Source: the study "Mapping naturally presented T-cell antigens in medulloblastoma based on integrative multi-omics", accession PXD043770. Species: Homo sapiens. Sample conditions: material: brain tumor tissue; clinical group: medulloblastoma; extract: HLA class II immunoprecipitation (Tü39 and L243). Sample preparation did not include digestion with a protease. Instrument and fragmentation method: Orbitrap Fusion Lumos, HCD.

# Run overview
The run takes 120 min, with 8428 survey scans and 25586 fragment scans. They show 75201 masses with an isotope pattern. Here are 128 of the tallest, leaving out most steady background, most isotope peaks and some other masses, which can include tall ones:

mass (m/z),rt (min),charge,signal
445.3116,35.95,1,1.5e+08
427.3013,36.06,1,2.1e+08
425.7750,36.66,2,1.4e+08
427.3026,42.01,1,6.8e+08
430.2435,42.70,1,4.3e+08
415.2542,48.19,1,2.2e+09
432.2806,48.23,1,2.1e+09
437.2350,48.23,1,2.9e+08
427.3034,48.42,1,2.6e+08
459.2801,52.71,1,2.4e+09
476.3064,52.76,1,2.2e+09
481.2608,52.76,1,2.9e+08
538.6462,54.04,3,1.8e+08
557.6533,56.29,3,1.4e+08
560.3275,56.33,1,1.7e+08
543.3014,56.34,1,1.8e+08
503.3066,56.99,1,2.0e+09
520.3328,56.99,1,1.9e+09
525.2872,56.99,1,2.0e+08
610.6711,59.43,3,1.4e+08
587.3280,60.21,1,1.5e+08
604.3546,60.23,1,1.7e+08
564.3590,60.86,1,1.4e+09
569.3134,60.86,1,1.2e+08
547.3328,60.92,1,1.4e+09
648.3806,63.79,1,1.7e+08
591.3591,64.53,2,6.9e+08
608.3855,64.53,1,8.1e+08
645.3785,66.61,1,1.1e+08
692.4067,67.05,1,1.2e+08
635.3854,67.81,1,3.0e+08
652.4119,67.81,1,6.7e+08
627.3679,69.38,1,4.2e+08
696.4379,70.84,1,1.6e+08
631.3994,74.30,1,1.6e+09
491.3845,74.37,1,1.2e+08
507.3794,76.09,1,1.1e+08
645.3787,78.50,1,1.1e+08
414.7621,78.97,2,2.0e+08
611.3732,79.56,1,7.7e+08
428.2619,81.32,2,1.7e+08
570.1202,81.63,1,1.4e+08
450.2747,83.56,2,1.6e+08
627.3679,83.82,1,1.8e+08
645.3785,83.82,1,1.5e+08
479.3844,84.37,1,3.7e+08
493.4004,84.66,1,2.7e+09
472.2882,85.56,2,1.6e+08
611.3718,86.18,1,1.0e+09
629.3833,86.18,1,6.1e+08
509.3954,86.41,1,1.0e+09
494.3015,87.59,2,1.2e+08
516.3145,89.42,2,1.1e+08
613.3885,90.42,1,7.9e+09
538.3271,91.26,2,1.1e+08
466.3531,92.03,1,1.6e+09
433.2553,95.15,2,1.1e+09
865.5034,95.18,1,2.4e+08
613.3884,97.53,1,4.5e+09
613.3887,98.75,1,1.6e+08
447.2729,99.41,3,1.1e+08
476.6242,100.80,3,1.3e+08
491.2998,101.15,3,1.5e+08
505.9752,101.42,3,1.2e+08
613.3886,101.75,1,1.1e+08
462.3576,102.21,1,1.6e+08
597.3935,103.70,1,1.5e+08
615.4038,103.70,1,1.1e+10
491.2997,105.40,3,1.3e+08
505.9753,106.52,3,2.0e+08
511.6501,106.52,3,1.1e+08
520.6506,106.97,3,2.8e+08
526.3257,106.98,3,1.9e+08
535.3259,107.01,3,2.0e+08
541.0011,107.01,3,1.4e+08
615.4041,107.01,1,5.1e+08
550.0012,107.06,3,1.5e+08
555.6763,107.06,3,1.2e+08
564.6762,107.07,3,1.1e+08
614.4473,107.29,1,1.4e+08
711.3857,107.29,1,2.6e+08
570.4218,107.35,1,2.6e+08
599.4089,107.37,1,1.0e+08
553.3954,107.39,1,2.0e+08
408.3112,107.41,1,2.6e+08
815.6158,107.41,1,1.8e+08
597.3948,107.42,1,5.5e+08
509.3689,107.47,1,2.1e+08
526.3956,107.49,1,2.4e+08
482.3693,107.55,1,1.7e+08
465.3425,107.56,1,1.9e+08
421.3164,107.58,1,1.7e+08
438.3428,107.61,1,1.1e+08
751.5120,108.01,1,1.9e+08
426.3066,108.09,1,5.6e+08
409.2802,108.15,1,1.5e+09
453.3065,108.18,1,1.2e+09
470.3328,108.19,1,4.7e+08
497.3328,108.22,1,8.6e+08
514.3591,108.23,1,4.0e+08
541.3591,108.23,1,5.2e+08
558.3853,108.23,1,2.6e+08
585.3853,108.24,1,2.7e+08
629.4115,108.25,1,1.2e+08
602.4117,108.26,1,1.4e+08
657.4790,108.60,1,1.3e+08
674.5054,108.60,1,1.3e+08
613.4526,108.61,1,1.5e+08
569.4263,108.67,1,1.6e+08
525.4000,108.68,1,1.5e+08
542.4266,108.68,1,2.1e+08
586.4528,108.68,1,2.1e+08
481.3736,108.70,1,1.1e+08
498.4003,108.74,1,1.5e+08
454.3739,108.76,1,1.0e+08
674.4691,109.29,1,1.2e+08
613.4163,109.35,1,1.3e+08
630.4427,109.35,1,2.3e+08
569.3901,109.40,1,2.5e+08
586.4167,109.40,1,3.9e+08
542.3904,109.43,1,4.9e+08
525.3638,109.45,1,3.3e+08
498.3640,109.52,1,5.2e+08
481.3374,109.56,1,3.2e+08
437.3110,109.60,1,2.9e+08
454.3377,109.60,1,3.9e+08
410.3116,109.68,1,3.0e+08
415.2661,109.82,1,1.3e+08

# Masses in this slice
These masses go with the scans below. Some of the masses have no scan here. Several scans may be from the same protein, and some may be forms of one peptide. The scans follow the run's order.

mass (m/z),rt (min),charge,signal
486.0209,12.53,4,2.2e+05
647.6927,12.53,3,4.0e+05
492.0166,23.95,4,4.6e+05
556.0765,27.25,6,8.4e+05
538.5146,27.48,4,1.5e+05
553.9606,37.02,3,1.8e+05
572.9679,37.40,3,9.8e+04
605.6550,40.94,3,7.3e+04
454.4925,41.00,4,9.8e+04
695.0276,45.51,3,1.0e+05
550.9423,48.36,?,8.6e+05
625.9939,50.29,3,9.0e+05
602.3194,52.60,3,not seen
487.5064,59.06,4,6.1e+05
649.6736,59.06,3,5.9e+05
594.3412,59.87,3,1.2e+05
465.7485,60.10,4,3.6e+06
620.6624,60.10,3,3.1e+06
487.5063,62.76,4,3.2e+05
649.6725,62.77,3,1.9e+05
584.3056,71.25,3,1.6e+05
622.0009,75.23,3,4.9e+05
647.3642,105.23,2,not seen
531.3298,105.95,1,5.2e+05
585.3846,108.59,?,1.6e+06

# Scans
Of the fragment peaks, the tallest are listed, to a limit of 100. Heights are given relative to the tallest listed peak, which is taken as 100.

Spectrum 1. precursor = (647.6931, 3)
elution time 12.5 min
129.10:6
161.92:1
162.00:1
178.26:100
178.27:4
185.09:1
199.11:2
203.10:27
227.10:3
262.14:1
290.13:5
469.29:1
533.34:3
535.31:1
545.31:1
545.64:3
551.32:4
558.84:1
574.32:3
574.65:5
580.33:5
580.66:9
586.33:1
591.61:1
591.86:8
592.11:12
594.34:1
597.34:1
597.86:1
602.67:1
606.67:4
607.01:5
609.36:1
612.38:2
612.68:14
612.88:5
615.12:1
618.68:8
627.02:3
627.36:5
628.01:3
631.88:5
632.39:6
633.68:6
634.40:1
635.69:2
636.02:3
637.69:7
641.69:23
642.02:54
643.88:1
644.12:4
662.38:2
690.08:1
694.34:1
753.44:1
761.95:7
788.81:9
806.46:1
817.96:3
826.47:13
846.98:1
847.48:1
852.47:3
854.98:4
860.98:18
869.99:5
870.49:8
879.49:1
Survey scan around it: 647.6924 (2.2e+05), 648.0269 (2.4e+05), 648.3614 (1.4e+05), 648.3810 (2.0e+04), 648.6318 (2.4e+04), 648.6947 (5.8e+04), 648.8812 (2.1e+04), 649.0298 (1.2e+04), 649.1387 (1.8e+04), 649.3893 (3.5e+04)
Ion assignments: y2+ +PS = 203.10; y3+ +S = 290.13; y15+++ = 586.33; y16+++ +P = 618.68; b2+ +SP = 185.09; b8++ = 469.29; b9++ +K = 533.34; b10++ +E = 597.86; b11++ +E = 662.38; b13++ +AK = 761.95; b14++ +E = 826.47; b15++ +S = 869.99; b13-NH3++ = 753.44; b14-NH3++ = 817.96; b15-H2O++ = 860.98; prec-H2O+++ = 641.69; prec-NH3+++ = 642.02; b15++ isotope = 870.49
Match: SPKGRVRRKEEAKESPS (secure, 99%)
From: MAP7 domain-containing protein 1 (MAP7D1, Q3KQU3)

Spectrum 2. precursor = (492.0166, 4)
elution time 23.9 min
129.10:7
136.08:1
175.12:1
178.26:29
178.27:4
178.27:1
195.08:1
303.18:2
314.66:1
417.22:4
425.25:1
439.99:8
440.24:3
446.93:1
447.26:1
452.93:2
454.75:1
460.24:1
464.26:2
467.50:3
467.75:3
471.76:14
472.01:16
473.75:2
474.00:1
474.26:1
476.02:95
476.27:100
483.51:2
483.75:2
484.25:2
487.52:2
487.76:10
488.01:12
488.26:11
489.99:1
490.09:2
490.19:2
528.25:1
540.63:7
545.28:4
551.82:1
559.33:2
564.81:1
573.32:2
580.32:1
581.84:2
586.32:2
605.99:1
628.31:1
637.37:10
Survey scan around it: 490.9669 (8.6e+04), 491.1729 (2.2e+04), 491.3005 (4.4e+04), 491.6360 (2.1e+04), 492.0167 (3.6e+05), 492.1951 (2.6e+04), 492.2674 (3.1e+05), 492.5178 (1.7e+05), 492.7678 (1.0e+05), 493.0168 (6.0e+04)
Ion assignments: y1+ +R = 175.12; y2+ +Q = 303.18; y3+ +N = 417.22; y4+ +Q = 545.28; b7++ = 460.24; b9++ +LL = 573.32; b10++ +K = 637.37; b10+++ = 425.25; b11+++ +M(+15.99) = 474.26; y4-NH3+ = 528.25; y5-CH4SO+ = 628.31; b9-NH3++ = 564.81; prec-CH4SO++++ = 476.02; prec-H2O++++ = 487.52; prec-NH3++++ = 487.76; Y immonium = 136.08; prec-CH4SO++++ isotope = 476.27; prec-NH3++++ isotope = 488.01; prec-NH3++++ 2nd isotope = 488.26
Match: KREGYERLLKM(+15.99)QNQR (probable, 90%)
From: Ferritin light chain (FTL, P02792)

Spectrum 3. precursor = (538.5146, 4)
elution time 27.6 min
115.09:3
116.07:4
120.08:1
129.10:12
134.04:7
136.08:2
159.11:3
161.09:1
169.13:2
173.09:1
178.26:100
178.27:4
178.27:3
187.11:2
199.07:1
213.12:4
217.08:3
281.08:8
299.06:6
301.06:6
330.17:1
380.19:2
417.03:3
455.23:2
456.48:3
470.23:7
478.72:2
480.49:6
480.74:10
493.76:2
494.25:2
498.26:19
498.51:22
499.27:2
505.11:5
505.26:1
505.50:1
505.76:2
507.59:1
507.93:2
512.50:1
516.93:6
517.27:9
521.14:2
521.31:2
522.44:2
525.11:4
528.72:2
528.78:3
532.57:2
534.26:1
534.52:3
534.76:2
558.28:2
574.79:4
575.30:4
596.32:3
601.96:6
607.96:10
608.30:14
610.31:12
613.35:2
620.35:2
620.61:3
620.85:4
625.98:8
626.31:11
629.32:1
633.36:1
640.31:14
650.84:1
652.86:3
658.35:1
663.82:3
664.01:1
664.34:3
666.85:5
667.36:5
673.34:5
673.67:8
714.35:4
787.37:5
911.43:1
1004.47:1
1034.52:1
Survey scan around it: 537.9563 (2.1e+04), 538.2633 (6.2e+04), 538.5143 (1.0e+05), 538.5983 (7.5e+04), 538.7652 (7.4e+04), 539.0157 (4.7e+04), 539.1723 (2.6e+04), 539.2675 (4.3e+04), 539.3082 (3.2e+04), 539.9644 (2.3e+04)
Ion assignments: y1+ +D = 134.04; y3+ +PV = 330.17; b4+ = 470.23; b7+ +PGY = 787.37; b9++ +KA = 493.76; b10++ +E = 558.28; b12++ +GK = 650.84; b16++ = 911.43; b16+++ = 607.96; b17+++ +P = 640.31; b18+++ +V = 673.34; prec-NH3++++ = 534.26; Y immonium = 136.08; b9++ isotope = 494.25; b16+++ isotope = 608.30; b18+++ isotope = 673.67
Match: SPREPGYKAEGKYKDDPVD (probable, 90%)
From: Thyroid hormone receptor-associated protein 3 (THRAP3, Q9Y2W1)

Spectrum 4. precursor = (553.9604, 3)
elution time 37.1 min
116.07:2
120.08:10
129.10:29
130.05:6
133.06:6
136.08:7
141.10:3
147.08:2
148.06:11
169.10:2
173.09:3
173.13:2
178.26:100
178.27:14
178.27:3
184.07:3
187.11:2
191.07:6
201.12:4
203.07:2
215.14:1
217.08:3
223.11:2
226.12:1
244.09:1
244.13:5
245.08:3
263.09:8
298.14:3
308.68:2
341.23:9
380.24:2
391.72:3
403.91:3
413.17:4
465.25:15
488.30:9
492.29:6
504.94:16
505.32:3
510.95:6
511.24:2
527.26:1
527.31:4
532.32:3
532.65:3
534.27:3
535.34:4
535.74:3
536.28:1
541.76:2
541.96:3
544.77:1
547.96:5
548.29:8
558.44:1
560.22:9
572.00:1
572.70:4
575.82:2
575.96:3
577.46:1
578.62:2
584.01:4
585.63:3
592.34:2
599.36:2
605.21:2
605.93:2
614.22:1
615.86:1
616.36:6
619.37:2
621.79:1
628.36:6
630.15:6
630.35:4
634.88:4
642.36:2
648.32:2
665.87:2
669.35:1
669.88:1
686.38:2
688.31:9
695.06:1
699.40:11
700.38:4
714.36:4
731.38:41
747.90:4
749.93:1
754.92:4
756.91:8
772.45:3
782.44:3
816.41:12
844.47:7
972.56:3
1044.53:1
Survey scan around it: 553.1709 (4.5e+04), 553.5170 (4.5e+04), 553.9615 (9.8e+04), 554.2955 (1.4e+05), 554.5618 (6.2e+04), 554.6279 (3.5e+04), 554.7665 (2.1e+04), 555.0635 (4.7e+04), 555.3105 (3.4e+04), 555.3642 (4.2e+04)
Ion assignments: y1+ +E = 148.06; y2+ +D = 263.09; y5+ +PAE = 560.22; y6+ +K = 688.31; y7+ +K = 816.41; y8++ +I = 465.25; y9+ +D = 1044.53; b3+ +RAL = 341.23; b4+ +F = 488.30; b5+ +Q = 616.36; b5++ = 308.68; b6+ +D = 731.38; b7+ +I = 844.47; b8+ +K = 972.56; b10++ +KP = 599.36; b11++ +A = 634.88; b12++ +E = 699.40; b13++ +D = 756.91; y1-H2O+ = 130.05; y2-H2O+ = 245.08; b6-NH3+ = 714.36; b13-H2O++ = 747.90; prec-H2O+++ = 547.96; int PAE = 298.14; int PAED = 413.17; F immonium = 120.08; prec-H2O+++ isotope = 548.29
Match: RALFQDIKKPAEDE (secure, 99%)
From: Ferritin light chain (FTL, P02792)

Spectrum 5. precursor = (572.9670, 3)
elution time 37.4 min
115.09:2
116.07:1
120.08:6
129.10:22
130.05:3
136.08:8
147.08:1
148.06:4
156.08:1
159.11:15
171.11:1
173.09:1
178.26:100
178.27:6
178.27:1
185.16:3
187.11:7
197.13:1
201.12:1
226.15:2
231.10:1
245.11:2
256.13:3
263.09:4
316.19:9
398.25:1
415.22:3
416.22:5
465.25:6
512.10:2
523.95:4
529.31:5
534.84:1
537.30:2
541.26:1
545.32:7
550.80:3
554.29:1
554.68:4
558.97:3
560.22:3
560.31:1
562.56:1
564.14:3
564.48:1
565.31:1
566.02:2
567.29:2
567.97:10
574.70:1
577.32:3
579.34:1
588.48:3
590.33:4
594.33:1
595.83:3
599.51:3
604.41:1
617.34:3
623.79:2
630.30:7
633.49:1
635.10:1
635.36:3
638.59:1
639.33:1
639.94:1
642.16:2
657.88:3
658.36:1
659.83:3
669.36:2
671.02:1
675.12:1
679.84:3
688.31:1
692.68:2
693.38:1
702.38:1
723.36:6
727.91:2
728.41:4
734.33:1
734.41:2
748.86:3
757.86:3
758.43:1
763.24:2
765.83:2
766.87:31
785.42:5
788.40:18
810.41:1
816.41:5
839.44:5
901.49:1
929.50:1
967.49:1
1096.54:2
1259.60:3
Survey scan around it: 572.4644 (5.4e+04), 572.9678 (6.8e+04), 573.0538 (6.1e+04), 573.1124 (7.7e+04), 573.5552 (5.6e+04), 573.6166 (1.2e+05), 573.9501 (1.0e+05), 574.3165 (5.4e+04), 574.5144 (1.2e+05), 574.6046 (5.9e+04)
Relative to scan 4, the neutral mass is about 57.02 Da heavier. The peaks in common include that scan's y1+, y2+, y5+, y6+, y7+ and y8++. Shifted by that mass, divided by the ion's charge: scan 4's b3+ to 398.25 (b4+ here), b4+ to 545.32 (b5+ here), b6+ to 788.40 (b7+ here), b7+ to 901.49 (b8+ here), b12++ to 727.91 (b13++ here).
Ion assignments: y1+ +E = 148.06; y2+ +D = 263.09; y5+ +PAE = 560.22; y6+ +K = 688.31; y7+ +K = 816.41; y8+ +I = 929.50; y8++ = 465.25; b4+ = 398.25; b5+ +F = 545.32; b7+ +QD = 788.40; b8+ +I = 901.49; b10++ +KK = 579.34; b13++ +PAE = 727.91; b14++ +D = 785.42; y1-H2O+ = 130.05; prec-NH3+++ = 567.29; F immonium = 120.08; b13++ isotope = 728.41
Match: GRALFQDIKKPAEDE (secure, 98%)
From: Ferritin light chain (FTL, P02792)
Apparently also in the isolation window: SVSSVYEQHESTPLR/3 at m/z 573.62, with b2+ = 187.11; y6+ = 702.38; y7+ = 839.44; y8+ = 967.49; y9+ = 1096.54; y10+ = 1259.60

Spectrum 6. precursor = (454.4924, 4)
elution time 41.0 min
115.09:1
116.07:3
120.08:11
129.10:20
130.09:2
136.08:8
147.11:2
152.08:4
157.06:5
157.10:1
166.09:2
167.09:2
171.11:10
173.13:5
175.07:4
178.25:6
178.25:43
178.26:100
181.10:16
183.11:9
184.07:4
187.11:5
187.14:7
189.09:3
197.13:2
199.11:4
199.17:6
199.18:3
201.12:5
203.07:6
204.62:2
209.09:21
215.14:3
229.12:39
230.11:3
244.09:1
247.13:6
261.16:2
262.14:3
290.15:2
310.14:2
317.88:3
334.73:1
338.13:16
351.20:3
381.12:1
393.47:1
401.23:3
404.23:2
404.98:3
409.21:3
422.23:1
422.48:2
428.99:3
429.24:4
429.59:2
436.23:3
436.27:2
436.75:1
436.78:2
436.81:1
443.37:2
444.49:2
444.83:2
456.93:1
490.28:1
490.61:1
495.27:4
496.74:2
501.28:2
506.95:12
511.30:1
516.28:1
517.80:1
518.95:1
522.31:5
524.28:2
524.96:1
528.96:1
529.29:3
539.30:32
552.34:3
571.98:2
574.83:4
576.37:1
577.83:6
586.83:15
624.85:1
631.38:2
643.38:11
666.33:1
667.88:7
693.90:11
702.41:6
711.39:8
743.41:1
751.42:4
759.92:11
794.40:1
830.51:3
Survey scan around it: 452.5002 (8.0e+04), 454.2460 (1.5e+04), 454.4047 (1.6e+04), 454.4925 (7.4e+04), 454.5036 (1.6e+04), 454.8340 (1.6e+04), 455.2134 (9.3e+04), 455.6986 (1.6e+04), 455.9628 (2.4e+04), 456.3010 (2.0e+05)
Ion assignments: y1+ +K = 147.11; y2+ +D = 262.14; y5+ +KIQ = 631.38; y6+ +A = 702.41; y7+ +K = 830.51; y9++ +NV = 522.31; y10++ +E = 586.83; y11++ +I = 643.38; y12++ +T = 693.90; y13++ +D = 751.42; y13+++ = 501.28; y15++++ +PS = 422.23; y1-H2O+ = 129.10; y1-NH3+ = 130.09; y10-H2O++ = 577.83; b2-H2O+ = 209.09; a2+ = 199.11; y15++++ isotope = 422.48
Match: EPSDTIENVKAKIQDK (secure, 99%)
From: Ubiquitin-ribosomal protein eL40 fusion protein (UBA52, P62987) (or a close relative)

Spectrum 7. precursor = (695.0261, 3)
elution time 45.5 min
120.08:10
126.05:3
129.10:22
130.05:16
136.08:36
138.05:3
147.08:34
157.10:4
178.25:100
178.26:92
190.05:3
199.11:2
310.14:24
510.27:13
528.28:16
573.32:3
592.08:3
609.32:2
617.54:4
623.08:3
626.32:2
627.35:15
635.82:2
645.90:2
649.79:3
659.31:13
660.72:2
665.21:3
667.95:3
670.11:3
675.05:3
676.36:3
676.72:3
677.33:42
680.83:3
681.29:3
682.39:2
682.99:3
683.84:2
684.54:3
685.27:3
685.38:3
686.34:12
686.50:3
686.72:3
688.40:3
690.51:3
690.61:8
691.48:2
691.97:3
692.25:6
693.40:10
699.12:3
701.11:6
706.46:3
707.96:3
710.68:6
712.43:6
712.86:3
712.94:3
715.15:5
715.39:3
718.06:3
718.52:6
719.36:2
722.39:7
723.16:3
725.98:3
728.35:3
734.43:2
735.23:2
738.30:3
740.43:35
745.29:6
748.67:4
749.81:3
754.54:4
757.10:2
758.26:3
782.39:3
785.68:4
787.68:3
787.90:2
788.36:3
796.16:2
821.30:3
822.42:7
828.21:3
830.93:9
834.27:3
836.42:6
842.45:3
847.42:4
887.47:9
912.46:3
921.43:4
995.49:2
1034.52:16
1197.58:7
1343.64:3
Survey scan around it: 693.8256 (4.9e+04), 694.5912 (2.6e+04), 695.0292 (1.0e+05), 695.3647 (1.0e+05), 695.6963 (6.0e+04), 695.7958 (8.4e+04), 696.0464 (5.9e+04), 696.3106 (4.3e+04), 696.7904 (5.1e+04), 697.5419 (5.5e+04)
Ion assignments: y1+ +Q = 147.08; y2+ +Y = 310.14; y6+ = 842.45; y11+ = 1343.64; b5+ = 528.28; b6+ +V = 627.35; b7+ +I = 740.43; b15++ = 830.93; b16++ +I = 887.47; y1-NH3+ = 130.05; b5-H2O+ = 510.27; b13-H2O++ = 676.36; b15-NH3++ = 822.42; a2+ = 157.10; Y immonium = 136.08
Match: SPTNKVIPTSSEKYQIYQ (probable, 90%)
From: Matrix-remodeling-associated protein 5 (MXRA5, Q9NR99)

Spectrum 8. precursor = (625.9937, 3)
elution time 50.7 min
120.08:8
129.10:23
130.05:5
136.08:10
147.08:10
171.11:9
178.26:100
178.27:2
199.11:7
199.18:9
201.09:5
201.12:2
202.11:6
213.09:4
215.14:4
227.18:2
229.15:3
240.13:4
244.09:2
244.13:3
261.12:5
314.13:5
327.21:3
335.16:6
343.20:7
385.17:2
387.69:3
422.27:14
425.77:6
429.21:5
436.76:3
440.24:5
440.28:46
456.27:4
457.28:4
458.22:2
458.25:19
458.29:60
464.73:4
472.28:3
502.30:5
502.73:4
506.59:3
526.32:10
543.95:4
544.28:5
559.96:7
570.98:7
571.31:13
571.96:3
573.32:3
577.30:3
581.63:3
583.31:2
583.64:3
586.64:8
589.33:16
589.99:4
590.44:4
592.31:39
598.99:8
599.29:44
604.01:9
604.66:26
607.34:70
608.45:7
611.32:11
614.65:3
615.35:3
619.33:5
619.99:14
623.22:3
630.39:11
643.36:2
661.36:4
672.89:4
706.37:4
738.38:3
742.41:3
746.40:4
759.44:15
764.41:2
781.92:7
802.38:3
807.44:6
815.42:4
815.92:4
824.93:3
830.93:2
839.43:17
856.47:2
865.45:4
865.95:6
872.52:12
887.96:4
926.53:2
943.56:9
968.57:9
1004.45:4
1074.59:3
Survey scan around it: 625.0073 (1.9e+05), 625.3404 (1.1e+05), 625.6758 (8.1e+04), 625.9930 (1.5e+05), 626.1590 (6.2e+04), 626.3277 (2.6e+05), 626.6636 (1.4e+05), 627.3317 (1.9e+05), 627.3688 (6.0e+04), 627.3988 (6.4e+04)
Ion assignments: y1+ +Q = 147.08; y2+ +N = 261.12; y4+ +KL = 502.30; y5+ +K = 630.39; y6+ +E = 759.44; y7+ +L = 872.52; y7++ = 436.76; y8+ +A = 943.56; y8++ = 472.28; y9+ +M = 1074.59; y10++ +A = 573.32; y12++ +KA = 672.89; y13++ +M(+15.99) = 746.40; y14++ +A = 781.92; y15++ +D = 839.43; y15+++ = 559.96; y16++ +P = 887.96; y16+++ = 592.31; b2+ +TP = 199.11; b3+ +D = 314.13; b4+ +A = 385.17; b8+ = 802.38; b10+ +MA = 1004.45; b10++ = 502.73; b16++ = 865.45; y1-NH3+ = 130.05; y2-NH3+ = 244.09; y6-NH3+ = 742.41; y8-NH3+ = 926.53; y15-CH4SO++ = 807.44; y15-NH3++ = 830.93; b8-CH4SO+ = 738.38; a2+ = 171.11; prec-CH4SO+++ = 604.66; prec-H2O+++ = 619.99; b16++ isotope = 865.95
Match: TPDAM(+15.99)KAAMALEKKLNQ (secure, 99%)
From: Ferritin light chain (FTL, P02792)

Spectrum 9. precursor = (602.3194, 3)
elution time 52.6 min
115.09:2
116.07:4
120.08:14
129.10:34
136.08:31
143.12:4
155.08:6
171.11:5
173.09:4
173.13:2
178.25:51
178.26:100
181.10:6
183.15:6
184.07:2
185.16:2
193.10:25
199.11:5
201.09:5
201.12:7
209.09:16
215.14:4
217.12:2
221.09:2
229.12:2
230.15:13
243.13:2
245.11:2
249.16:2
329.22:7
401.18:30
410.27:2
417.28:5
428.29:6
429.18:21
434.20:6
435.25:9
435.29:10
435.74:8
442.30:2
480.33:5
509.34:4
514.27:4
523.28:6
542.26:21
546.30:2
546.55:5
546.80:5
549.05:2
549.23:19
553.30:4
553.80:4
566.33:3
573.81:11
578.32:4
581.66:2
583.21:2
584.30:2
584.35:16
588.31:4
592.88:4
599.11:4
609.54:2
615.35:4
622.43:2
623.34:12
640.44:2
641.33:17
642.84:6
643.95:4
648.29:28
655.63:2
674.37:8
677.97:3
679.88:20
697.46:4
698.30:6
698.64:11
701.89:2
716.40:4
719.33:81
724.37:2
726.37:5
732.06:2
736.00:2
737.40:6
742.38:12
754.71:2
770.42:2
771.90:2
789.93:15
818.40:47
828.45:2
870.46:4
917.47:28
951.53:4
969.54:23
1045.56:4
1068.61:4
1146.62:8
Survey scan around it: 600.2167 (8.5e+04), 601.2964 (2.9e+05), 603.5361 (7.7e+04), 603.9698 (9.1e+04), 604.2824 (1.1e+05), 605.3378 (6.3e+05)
Ion assignments: y4+ = 434.20; y5+ +D = 549.23; y6+ +V = 648.29; y7+ +A = 719.33; y8+ +V = 818.40; y9+ +V = 917.47; y10+ +K = 1045.56; y10++ = 523.28; y11+ +T = 1146.62; y11++ = 573.81; y12++ +V = 623.34; y13++ +L = 679.88; y15++ +GY = 789.93; b2-H2O+ = 209.09; b4-H2O+ = 429.18; b5-H2O+ = 542.26; b6-H2O+ = 641.33; b7-H2O+ = 742.38; b8-H2O++ = 435.74; b9-H2O+ = 969.54; b10-H2O+ = 1068.61; a2+ = 199.11; int VA-CO = 143.12; int PG = 155.08; int VA = 171.11; int VT-CO = 173.13; int GY-CO = 193.10; int VT = 201.12; int GY = 221.09; int TK = 230.15; int VTK = 329.22; int VTKV = 428.29; int LVTK = 442.30; Y immonium = 136.08
Match: EPGYLVTKVVAVDRDSG (secure, 99%)
From: Protocadherin gamma-A3 (PCDHGA3, Q9Y5H0) (or a close relative)

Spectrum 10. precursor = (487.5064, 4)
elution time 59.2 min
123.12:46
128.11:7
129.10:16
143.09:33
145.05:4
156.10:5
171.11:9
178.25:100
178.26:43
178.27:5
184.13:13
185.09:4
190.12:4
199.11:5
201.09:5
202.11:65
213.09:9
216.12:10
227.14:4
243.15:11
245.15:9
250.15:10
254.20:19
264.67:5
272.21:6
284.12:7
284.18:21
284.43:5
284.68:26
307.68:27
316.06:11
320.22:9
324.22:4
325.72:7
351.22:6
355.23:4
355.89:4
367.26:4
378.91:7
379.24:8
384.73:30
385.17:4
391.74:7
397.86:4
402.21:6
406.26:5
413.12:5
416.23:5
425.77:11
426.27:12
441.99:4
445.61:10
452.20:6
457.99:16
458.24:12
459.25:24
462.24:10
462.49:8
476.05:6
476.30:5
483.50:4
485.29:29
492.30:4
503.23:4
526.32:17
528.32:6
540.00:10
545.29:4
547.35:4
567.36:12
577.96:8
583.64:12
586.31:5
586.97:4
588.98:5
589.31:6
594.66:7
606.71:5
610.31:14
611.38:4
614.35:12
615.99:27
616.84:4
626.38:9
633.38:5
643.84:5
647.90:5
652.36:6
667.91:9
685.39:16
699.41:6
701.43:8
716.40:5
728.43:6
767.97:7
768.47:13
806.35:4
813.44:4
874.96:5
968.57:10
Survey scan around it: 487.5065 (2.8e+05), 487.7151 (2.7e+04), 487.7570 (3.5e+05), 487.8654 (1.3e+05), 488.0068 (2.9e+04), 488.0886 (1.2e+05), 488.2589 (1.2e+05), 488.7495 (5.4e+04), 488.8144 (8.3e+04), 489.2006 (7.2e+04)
Relative to scan 8, this peptide measures about 71.04 Da heavier. Recurring here: scan 8's b2+ and b4+. Moved by the same mass, divided by the ion's charge: that scan's y5+ to 701.43 (y6+ here), y15++ to 874.96 (y16++ here), y15+++ to 583.64 (y16+++ here), y16+++ to 615.99 (y17+++ here).
Ion assignments: y6+ = 701.43; y6++ = 351.22; y11++ = 616.84; y12++ +A = 652.36; y13++ +K = 716.40; y15+++ +AM = 545.29; y16++ +D = 874.96; y16+++ = 583.64; y17+++ +P = 615.99; y17++++ = 462.24; b2+ +TP = 199.11; b4+ +DA = 385.17; y2-NH3+ = 201.09; y7-NH3+ = 813.44; y12-NH3++ = 643.84; a2+ = 171.11; y17++++ isotope = 462.49
Match: TPDAMKAAM(+15.99)ALEKKLNQA (probable, 90%)
From: Ferritin light chain (FTL, P02792)

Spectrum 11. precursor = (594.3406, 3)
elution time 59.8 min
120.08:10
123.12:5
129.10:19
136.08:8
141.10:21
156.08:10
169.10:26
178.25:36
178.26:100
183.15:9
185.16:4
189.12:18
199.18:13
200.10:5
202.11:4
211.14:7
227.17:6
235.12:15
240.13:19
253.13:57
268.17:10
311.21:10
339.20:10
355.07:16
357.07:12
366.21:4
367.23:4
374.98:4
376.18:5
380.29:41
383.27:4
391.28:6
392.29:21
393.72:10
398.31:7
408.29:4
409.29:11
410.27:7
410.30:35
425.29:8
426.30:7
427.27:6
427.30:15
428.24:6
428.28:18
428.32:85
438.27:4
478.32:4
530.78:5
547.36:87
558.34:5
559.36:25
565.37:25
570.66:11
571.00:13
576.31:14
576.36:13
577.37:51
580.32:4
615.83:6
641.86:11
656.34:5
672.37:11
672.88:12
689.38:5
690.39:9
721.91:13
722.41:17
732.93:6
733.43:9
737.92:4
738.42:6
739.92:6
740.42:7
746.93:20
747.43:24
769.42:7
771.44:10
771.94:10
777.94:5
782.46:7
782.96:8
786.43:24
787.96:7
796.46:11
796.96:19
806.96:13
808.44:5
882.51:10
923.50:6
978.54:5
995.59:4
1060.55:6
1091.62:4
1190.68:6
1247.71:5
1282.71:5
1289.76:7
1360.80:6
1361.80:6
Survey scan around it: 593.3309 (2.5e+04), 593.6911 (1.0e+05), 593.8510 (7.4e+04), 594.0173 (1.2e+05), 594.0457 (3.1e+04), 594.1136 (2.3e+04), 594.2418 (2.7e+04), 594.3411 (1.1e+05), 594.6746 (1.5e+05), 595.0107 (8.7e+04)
Ion assignments: y1+ +H = 156.08; y2+ +P = 253.13; y3+ +I = 366.21; y8+ = 923.50; y9+ +H = 1060.55; y9++ = 530.78; y10++ +V = 580.32; y11++ +A = 615.83; y12++ +I = 672.37; y13++ +V = 721.91; y14++ +V = 771.44; y15++ +A = 806.96; y16+++ +P = 570.66; b2+ +AP = 169.10; b3+ +A = 240.13; b4+ +V = 339.20; b5+ +V = 438.27; y2-H2O+ = 235.12; a2+ = 141.10; a4+ = 311.21; y16+++ isotope = 571.00; y12++ isotope = 672.88; y13++ isotope = 722.41; y14++ isotope = 771.94
Match: APAVVIAVHSQTIQIPH (secure, 99%)
From: Collagen alpha-5(IV) chain (COL4A5, P29400)

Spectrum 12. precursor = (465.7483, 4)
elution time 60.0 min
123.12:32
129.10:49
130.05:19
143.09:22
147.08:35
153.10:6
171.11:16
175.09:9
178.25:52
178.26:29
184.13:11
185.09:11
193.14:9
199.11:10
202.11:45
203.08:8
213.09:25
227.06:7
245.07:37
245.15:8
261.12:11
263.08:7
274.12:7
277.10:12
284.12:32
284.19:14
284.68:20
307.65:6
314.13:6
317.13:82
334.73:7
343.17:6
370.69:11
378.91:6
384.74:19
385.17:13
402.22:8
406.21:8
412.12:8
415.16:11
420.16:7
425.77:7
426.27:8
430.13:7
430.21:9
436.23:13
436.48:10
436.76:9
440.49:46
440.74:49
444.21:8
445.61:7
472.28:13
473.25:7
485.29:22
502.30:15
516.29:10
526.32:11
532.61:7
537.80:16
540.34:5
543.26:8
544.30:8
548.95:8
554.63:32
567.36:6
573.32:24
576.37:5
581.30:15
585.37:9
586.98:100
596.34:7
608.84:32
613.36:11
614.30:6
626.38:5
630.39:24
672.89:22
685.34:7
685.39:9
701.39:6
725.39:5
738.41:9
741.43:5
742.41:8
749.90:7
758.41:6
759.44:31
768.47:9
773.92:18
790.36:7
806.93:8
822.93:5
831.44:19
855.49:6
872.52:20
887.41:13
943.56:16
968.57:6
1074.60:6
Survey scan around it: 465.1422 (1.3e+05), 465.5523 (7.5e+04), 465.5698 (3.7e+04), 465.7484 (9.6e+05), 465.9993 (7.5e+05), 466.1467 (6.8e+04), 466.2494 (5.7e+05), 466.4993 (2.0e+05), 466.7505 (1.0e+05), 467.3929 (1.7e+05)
Compared with scan 8, this peptide measures about 16.00 Da lighter. Shared peaks include that scan's y6+, y7+, y7++, y8+, y8++, y9+, y10++ and y12++. Shifted by that mass, divided by the ion's charge: scan 8's y13++ to 738.41, y14++ to 773.92, y15++ to 831.44, y15+++ to 554.63, y16+++ to 586.98.
Ion assignments: y1+ +Q = 147.08; y2+ +N = 261.12; y4+ +KL = 502.30; y5+ +K = 630.39; y6+ +E = 759.44; y7+ +L = 872.52; y7++ = 436.76; y8+ +A = 943.56; y8++ = 472.28; y9+ +M = 1074.60; y9++ = 537.80; y10++ +A = 573.32; y11++ +A = 608.84; y12++ +K = 672.89; y13++ +M = 738.41; y14++ +A = 773.92; y14+++ = 516.29; y15++ +D = 831.44; y15+++ = 554.63; y16+++ +P = 586.98; y16++++ = 440.49; b2+ +TP = 199.11; b3+ +D = 314.13; b4+ +A = 385.17; y1-NH3+ = 130.05; y5-NH3+ = 613.36; y6-H2O+ = 741.43; y6-NH3+ = 742.41; y7-NH3+ = 855.49; y15-NH3++ = 822.93; a2+ = 171.11; int AAM = 274.12; int PDA = 284.12; int AMKA = 402.22; int PDAM = 415.16; int PDAMK = 543.26; int PDAMKA = 614.30; y16++++ isotope = 440.74
Match: TPDAMKAAMALEKKLNQ (secure, 99%)
From: Ferritin light chain (FTL, P02792)

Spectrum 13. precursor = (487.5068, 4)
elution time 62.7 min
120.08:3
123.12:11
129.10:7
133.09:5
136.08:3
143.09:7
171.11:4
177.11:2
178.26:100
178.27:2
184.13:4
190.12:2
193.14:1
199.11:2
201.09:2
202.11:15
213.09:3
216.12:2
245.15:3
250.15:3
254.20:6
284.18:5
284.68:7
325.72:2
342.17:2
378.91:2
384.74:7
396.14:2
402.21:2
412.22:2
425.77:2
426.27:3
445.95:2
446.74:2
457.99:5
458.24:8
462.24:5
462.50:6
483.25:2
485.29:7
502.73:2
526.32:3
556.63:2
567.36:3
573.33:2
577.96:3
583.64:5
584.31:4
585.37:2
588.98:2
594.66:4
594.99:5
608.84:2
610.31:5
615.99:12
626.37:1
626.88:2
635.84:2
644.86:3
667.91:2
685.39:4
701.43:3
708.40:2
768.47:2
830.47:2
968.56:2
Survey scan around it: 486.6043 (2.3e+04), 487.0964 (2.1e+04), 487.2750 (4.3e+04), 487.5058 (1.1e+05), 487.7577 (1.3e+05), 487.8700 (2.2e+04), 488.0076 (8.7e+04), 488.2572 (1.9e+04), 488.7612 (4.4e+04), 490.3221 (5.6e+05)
The same precursor as scan 10, but 3 min later. A modification may sit on another residue here, which would move the fragments between the two sites. Shared peaks include scan 10's b2+, y6+, y16+++, y17+++ and y17++++.
Ion assignments: y5+ = 573.33; y6+ +K = 701.43; y7+ +E = 830.47; y11++ = 608.84; y13++ +KA = 708.40; y16+++ +DAM(+15.99) = 583.64; y17+++ +P = 615.99; y17++++ = 462.24; b2+ +TP = 199.11; b10++ = 502.73; y2-NH3+ = 201.09; y12-NH3++ = 635.84; a2+ = 171.11; prec-NH3++++ = 483.25; y17++++ isotope = 462.50
Match: TPDAM(+15.99)KAAMALEKKLNQA (probable, 85%); or TPDAMKAAM(+15.99)ALEKKLNQA (outside chance, 5%)
The fragments leave the site open.
From: Ferritin light chain (FTL, P02792)

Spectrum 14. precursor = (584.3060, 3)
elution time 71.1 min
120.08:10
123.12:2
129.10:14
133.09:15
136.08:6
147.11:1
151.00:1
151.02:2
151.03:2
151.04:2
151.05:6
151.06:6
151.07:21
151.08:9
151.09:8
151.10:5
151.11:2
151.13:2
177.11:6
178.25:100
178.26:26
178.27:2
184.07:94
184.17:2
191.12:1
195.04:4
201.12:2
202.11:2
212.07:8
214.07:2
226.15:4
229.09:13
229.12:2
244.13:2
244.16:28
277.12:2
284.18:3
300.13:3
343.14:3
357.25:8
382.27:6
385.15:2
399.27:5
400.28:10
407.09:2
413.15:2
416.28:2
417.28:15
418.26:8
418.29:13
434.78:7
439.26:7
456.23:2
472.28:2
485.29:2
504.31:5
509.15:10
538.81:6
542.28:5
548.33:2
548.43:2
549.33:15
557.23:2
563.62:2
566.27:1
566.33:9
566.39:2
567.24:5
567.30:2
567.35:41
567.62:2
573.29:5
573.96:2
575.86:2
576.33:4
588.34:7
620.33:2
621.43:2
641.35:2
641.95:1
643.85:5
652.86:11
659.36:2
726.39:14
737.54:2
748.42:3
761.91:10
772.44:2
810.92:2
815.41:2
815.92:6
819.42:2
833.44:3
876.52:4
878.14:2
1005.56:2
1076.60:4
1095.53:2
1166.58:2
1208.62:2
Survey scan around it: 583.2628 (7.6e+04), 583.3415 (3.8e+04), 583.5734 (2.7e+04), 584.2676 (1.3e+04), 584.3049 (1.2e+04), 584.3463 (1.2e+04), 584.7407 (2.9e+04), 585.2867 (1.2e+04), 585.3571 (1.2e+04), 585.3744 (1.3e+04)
Ion assignments: y1+ +K = 147.11; y2+ +P = 244.16; y3+ +I = 357.25; y4+ +D = 472.28; y6+ +YL = 748.42; y7+ +K = 876.52; y8+ +E = 1005.56; y9+ +A = 1076.60; y9++ = 538.81; y10++ +V = 588.34; y11++ +E = 652.86; y12++ +F = 726.39; y13++ +A = 761.91; b2+ +NN = 229.09; b3+ +A = 300.13; y1-H2O+ = 129.10; y2-H2O+ = 226.15; y5-H2O+ = 567.35; y11-H2O++ = 643.85; b2-NH3+ = 212.07; F immonium = 120.08; Y immonium = 136.08
Match: NNAFEVAEKYLDIPK (secure, 99%)
From: Alpha-actinin-4 (ACTN4, O43707)

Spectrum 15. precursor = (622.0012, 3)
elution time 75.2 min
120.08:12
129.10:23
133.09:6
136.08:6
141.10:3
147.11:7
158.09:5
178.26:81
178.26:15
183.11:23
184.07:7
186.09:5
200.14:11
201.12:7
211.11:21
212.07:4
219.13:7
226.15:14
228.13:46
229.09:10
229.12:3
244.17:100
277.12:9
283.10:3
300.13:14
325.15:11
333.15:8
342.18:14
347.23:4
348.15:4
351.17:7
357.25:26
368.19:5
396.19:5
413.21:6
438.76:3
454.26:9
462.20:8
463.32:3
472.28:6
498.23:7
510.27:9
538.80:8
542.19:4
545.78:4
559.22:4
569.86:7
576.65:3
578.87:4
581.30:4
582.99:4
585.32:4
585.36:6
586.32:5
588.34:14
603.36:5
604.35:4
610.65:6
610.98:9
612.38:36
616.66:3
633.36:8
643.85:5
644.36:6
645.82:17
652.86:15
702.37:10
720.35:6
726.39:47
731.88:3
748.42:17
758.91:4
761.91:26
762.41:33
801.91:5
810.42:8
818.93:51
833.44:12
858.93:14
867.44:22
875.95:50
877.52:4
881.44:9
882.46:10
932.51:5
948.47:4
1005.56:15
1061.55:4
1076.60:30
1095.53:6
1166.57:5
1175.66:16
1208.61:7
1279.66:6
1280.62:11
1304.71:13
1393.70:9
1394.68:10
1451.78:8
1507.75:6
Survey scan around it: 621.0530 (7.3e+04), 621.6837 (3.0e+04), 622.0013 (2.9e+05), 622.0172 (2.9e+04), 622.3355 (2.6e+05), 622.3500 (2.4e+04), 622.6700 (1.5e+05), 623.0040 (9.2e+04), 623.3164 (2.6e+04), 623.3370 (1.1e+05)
Compared with scan 14, this peptide measures about 113.09 Da heavier. Recurring here: that scan's y6+, y8+, y9+, y9++, y10++, y11++, y12++ and y13++. Moved by the same mass: scan 14's b2+ to 342.18 (b3+ here), b3+ to 413.21 (b4+ here).
Ion assignments: y1+ +K = 147.11; y2+ +P = 244.17; y3+ +I = 357.25; y4+ +D = 472.28; y5+ +L = 585.36; y6+ +Y = 748.42; y7++ +K = 438.76; y8+ +E = 1005.56; y9+ +A = 1076.60; y9++ = 538.80; y10+ +V = 1175.66; y10++ = 588.34; y11+ +E = 1304.71; y11++ = 652.86; y12+ +F = 1451.78; y12++ = 726.39; y13++ +A = 761.91; y14++ +N = 818.93; y15++ +N = 875.95; b2+ +LN = 228.13; b3+ +N = 342.18; b4+ +A = 413.21; b13+ = 1507.75; y1-H2O+ = 129.10; y2-H2O+ = 226.15; y11-H2O++ = 643.85; y14-NH3++ = 810.42; y15-NH3++ = 867.44; b2-NH3+ = 211.11; b3-NH3+ = 325.15; b4-NH3+ = 396.19; b14-H2O++ = 801.91; a2+ = 200.14; int NA-CO = 158.09; int NA = 186.09; int EV-CO = 201.12; int NN = 229.09; int EV = 229.12; int FE = 277.12; int NNA = 300.13; int NAF = 333.15; int AFE = 348.15; int NAFE = 462.20; F immonium = 120.08; Y immonium = 136.08; y11-H2O++ isotope = 644.36; y13++ isotope = 762.41
Match: LNNAFEVAEKYLDIPK (secure, 99%)
From: Alpha-actinin-4 (ACTN4, O43707)

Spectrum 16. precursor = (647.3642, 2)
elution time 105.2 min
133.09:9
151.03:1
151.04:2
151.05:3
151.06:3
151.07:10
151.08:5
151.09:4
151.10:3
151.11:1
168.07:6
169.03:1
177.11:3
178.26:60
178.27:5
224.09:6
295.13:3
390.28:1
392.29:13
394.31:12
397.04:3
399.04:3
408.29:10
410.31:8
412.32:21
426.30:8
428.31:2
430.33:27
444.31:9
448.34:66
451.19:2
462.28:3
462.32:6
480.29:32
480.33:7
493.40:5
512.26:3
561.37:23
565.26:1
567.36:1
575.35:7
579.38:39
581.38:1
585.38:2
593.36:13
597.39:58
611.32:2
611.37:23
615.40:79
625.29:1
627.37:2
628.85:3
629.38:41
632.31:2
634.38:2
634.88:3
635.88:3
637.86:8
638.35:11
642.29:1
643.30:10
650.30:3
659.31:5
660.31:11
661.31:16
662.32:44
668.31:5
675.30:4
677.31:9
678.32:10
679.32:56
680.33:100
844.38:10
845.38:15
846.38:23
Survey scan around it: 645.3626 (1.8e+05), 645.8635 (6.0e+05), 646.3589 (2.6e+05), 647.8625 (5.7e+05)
Ion assignments: no assignments
Match: not identified

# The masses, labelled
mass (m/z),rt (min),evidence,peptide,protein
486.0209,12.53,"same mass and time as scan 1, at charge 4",SPKGRVRRKEEAKESPS,MAP7D1
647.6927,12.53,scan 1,SPKGRVRRKEEAKESPS,MAP7D1
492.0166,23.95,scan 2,KREGYERLLKM(+15.99)QNQR,FTL
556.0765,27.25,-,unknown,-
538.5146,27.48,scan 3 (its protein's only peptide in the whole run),SPREPGYKAEGKYKDDPVD,THRAP3 (rests on one peptide)
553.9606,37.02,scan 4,RALFQDIKKPAEDE,FTL
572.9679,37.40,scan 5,GRALFQDIKKPAEDE,FTL
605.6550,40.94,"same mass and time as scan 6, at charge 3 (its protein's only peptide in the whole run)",EPSDTIENVKAKIQDK,UBA52 (or a close relative) (rests on one peptide)
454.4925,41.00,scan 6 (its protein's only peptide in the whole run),EPSDTIENVKAKIQDK,UBA52 (or a close relative) (rests on one peptide)
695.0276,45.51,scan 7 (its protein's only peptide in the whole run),SPTNKVIPTSSEKYQIYQ,MXRA5 (rests on one peptide)
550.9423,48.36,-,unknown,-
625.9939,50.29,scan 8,TPDAM(+15.99)KAAMALEKKLNQ,FTL
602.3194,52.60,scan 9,EPGYLVTKVVAVDRDSG,PCDHGA3 (or a close relative)
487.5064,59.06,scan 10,TPDAMKAAM(+15.99)ALEKKLNQA,FTL
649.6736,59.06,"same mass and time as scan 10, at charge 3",TPDAMKAAM(+15.99)ALEKKLNQA,FTL
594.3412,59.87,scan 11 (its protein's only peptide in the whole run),APAVVIAVHSQTIQIPH,COL4A5 (rests on one peptide)
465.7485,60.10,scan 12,TPDAMKAAMALEKKLNQ,FTL
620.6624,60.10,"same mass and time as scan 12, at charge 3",TPDAMKAAMALEKKLNQ,FTL
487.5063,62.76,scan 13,TPDAM(+15.99)KAAMALEKKLNQA (site uncertain),FTL
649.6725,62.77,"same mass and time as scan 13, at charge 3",TPDAM(+15.99)KAAMALEKKLNQA (site uncertain),FTL
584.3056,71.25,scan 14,NNAFEVAEKYLDIPK,ACTN4
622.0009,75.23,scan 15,LNNAFEVAEKYLDIPK,ACTN4
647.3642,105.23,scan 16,unknown,-
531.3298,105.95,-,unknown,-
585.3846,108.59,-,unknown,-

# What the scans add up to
- Scans 2, 4, 5, 8, 10, 12 and 13: 5 peptides of Ferritin light chain (FTL, P02792). These scans cover residues 59-73, 75-89 and 93-110 of its 175 residues.
- Scans 14 and 15: 2 peptides of Alpha-actinin-4 (ACTN4, O43707). These scans cover residues 224-239 of its 911 residues.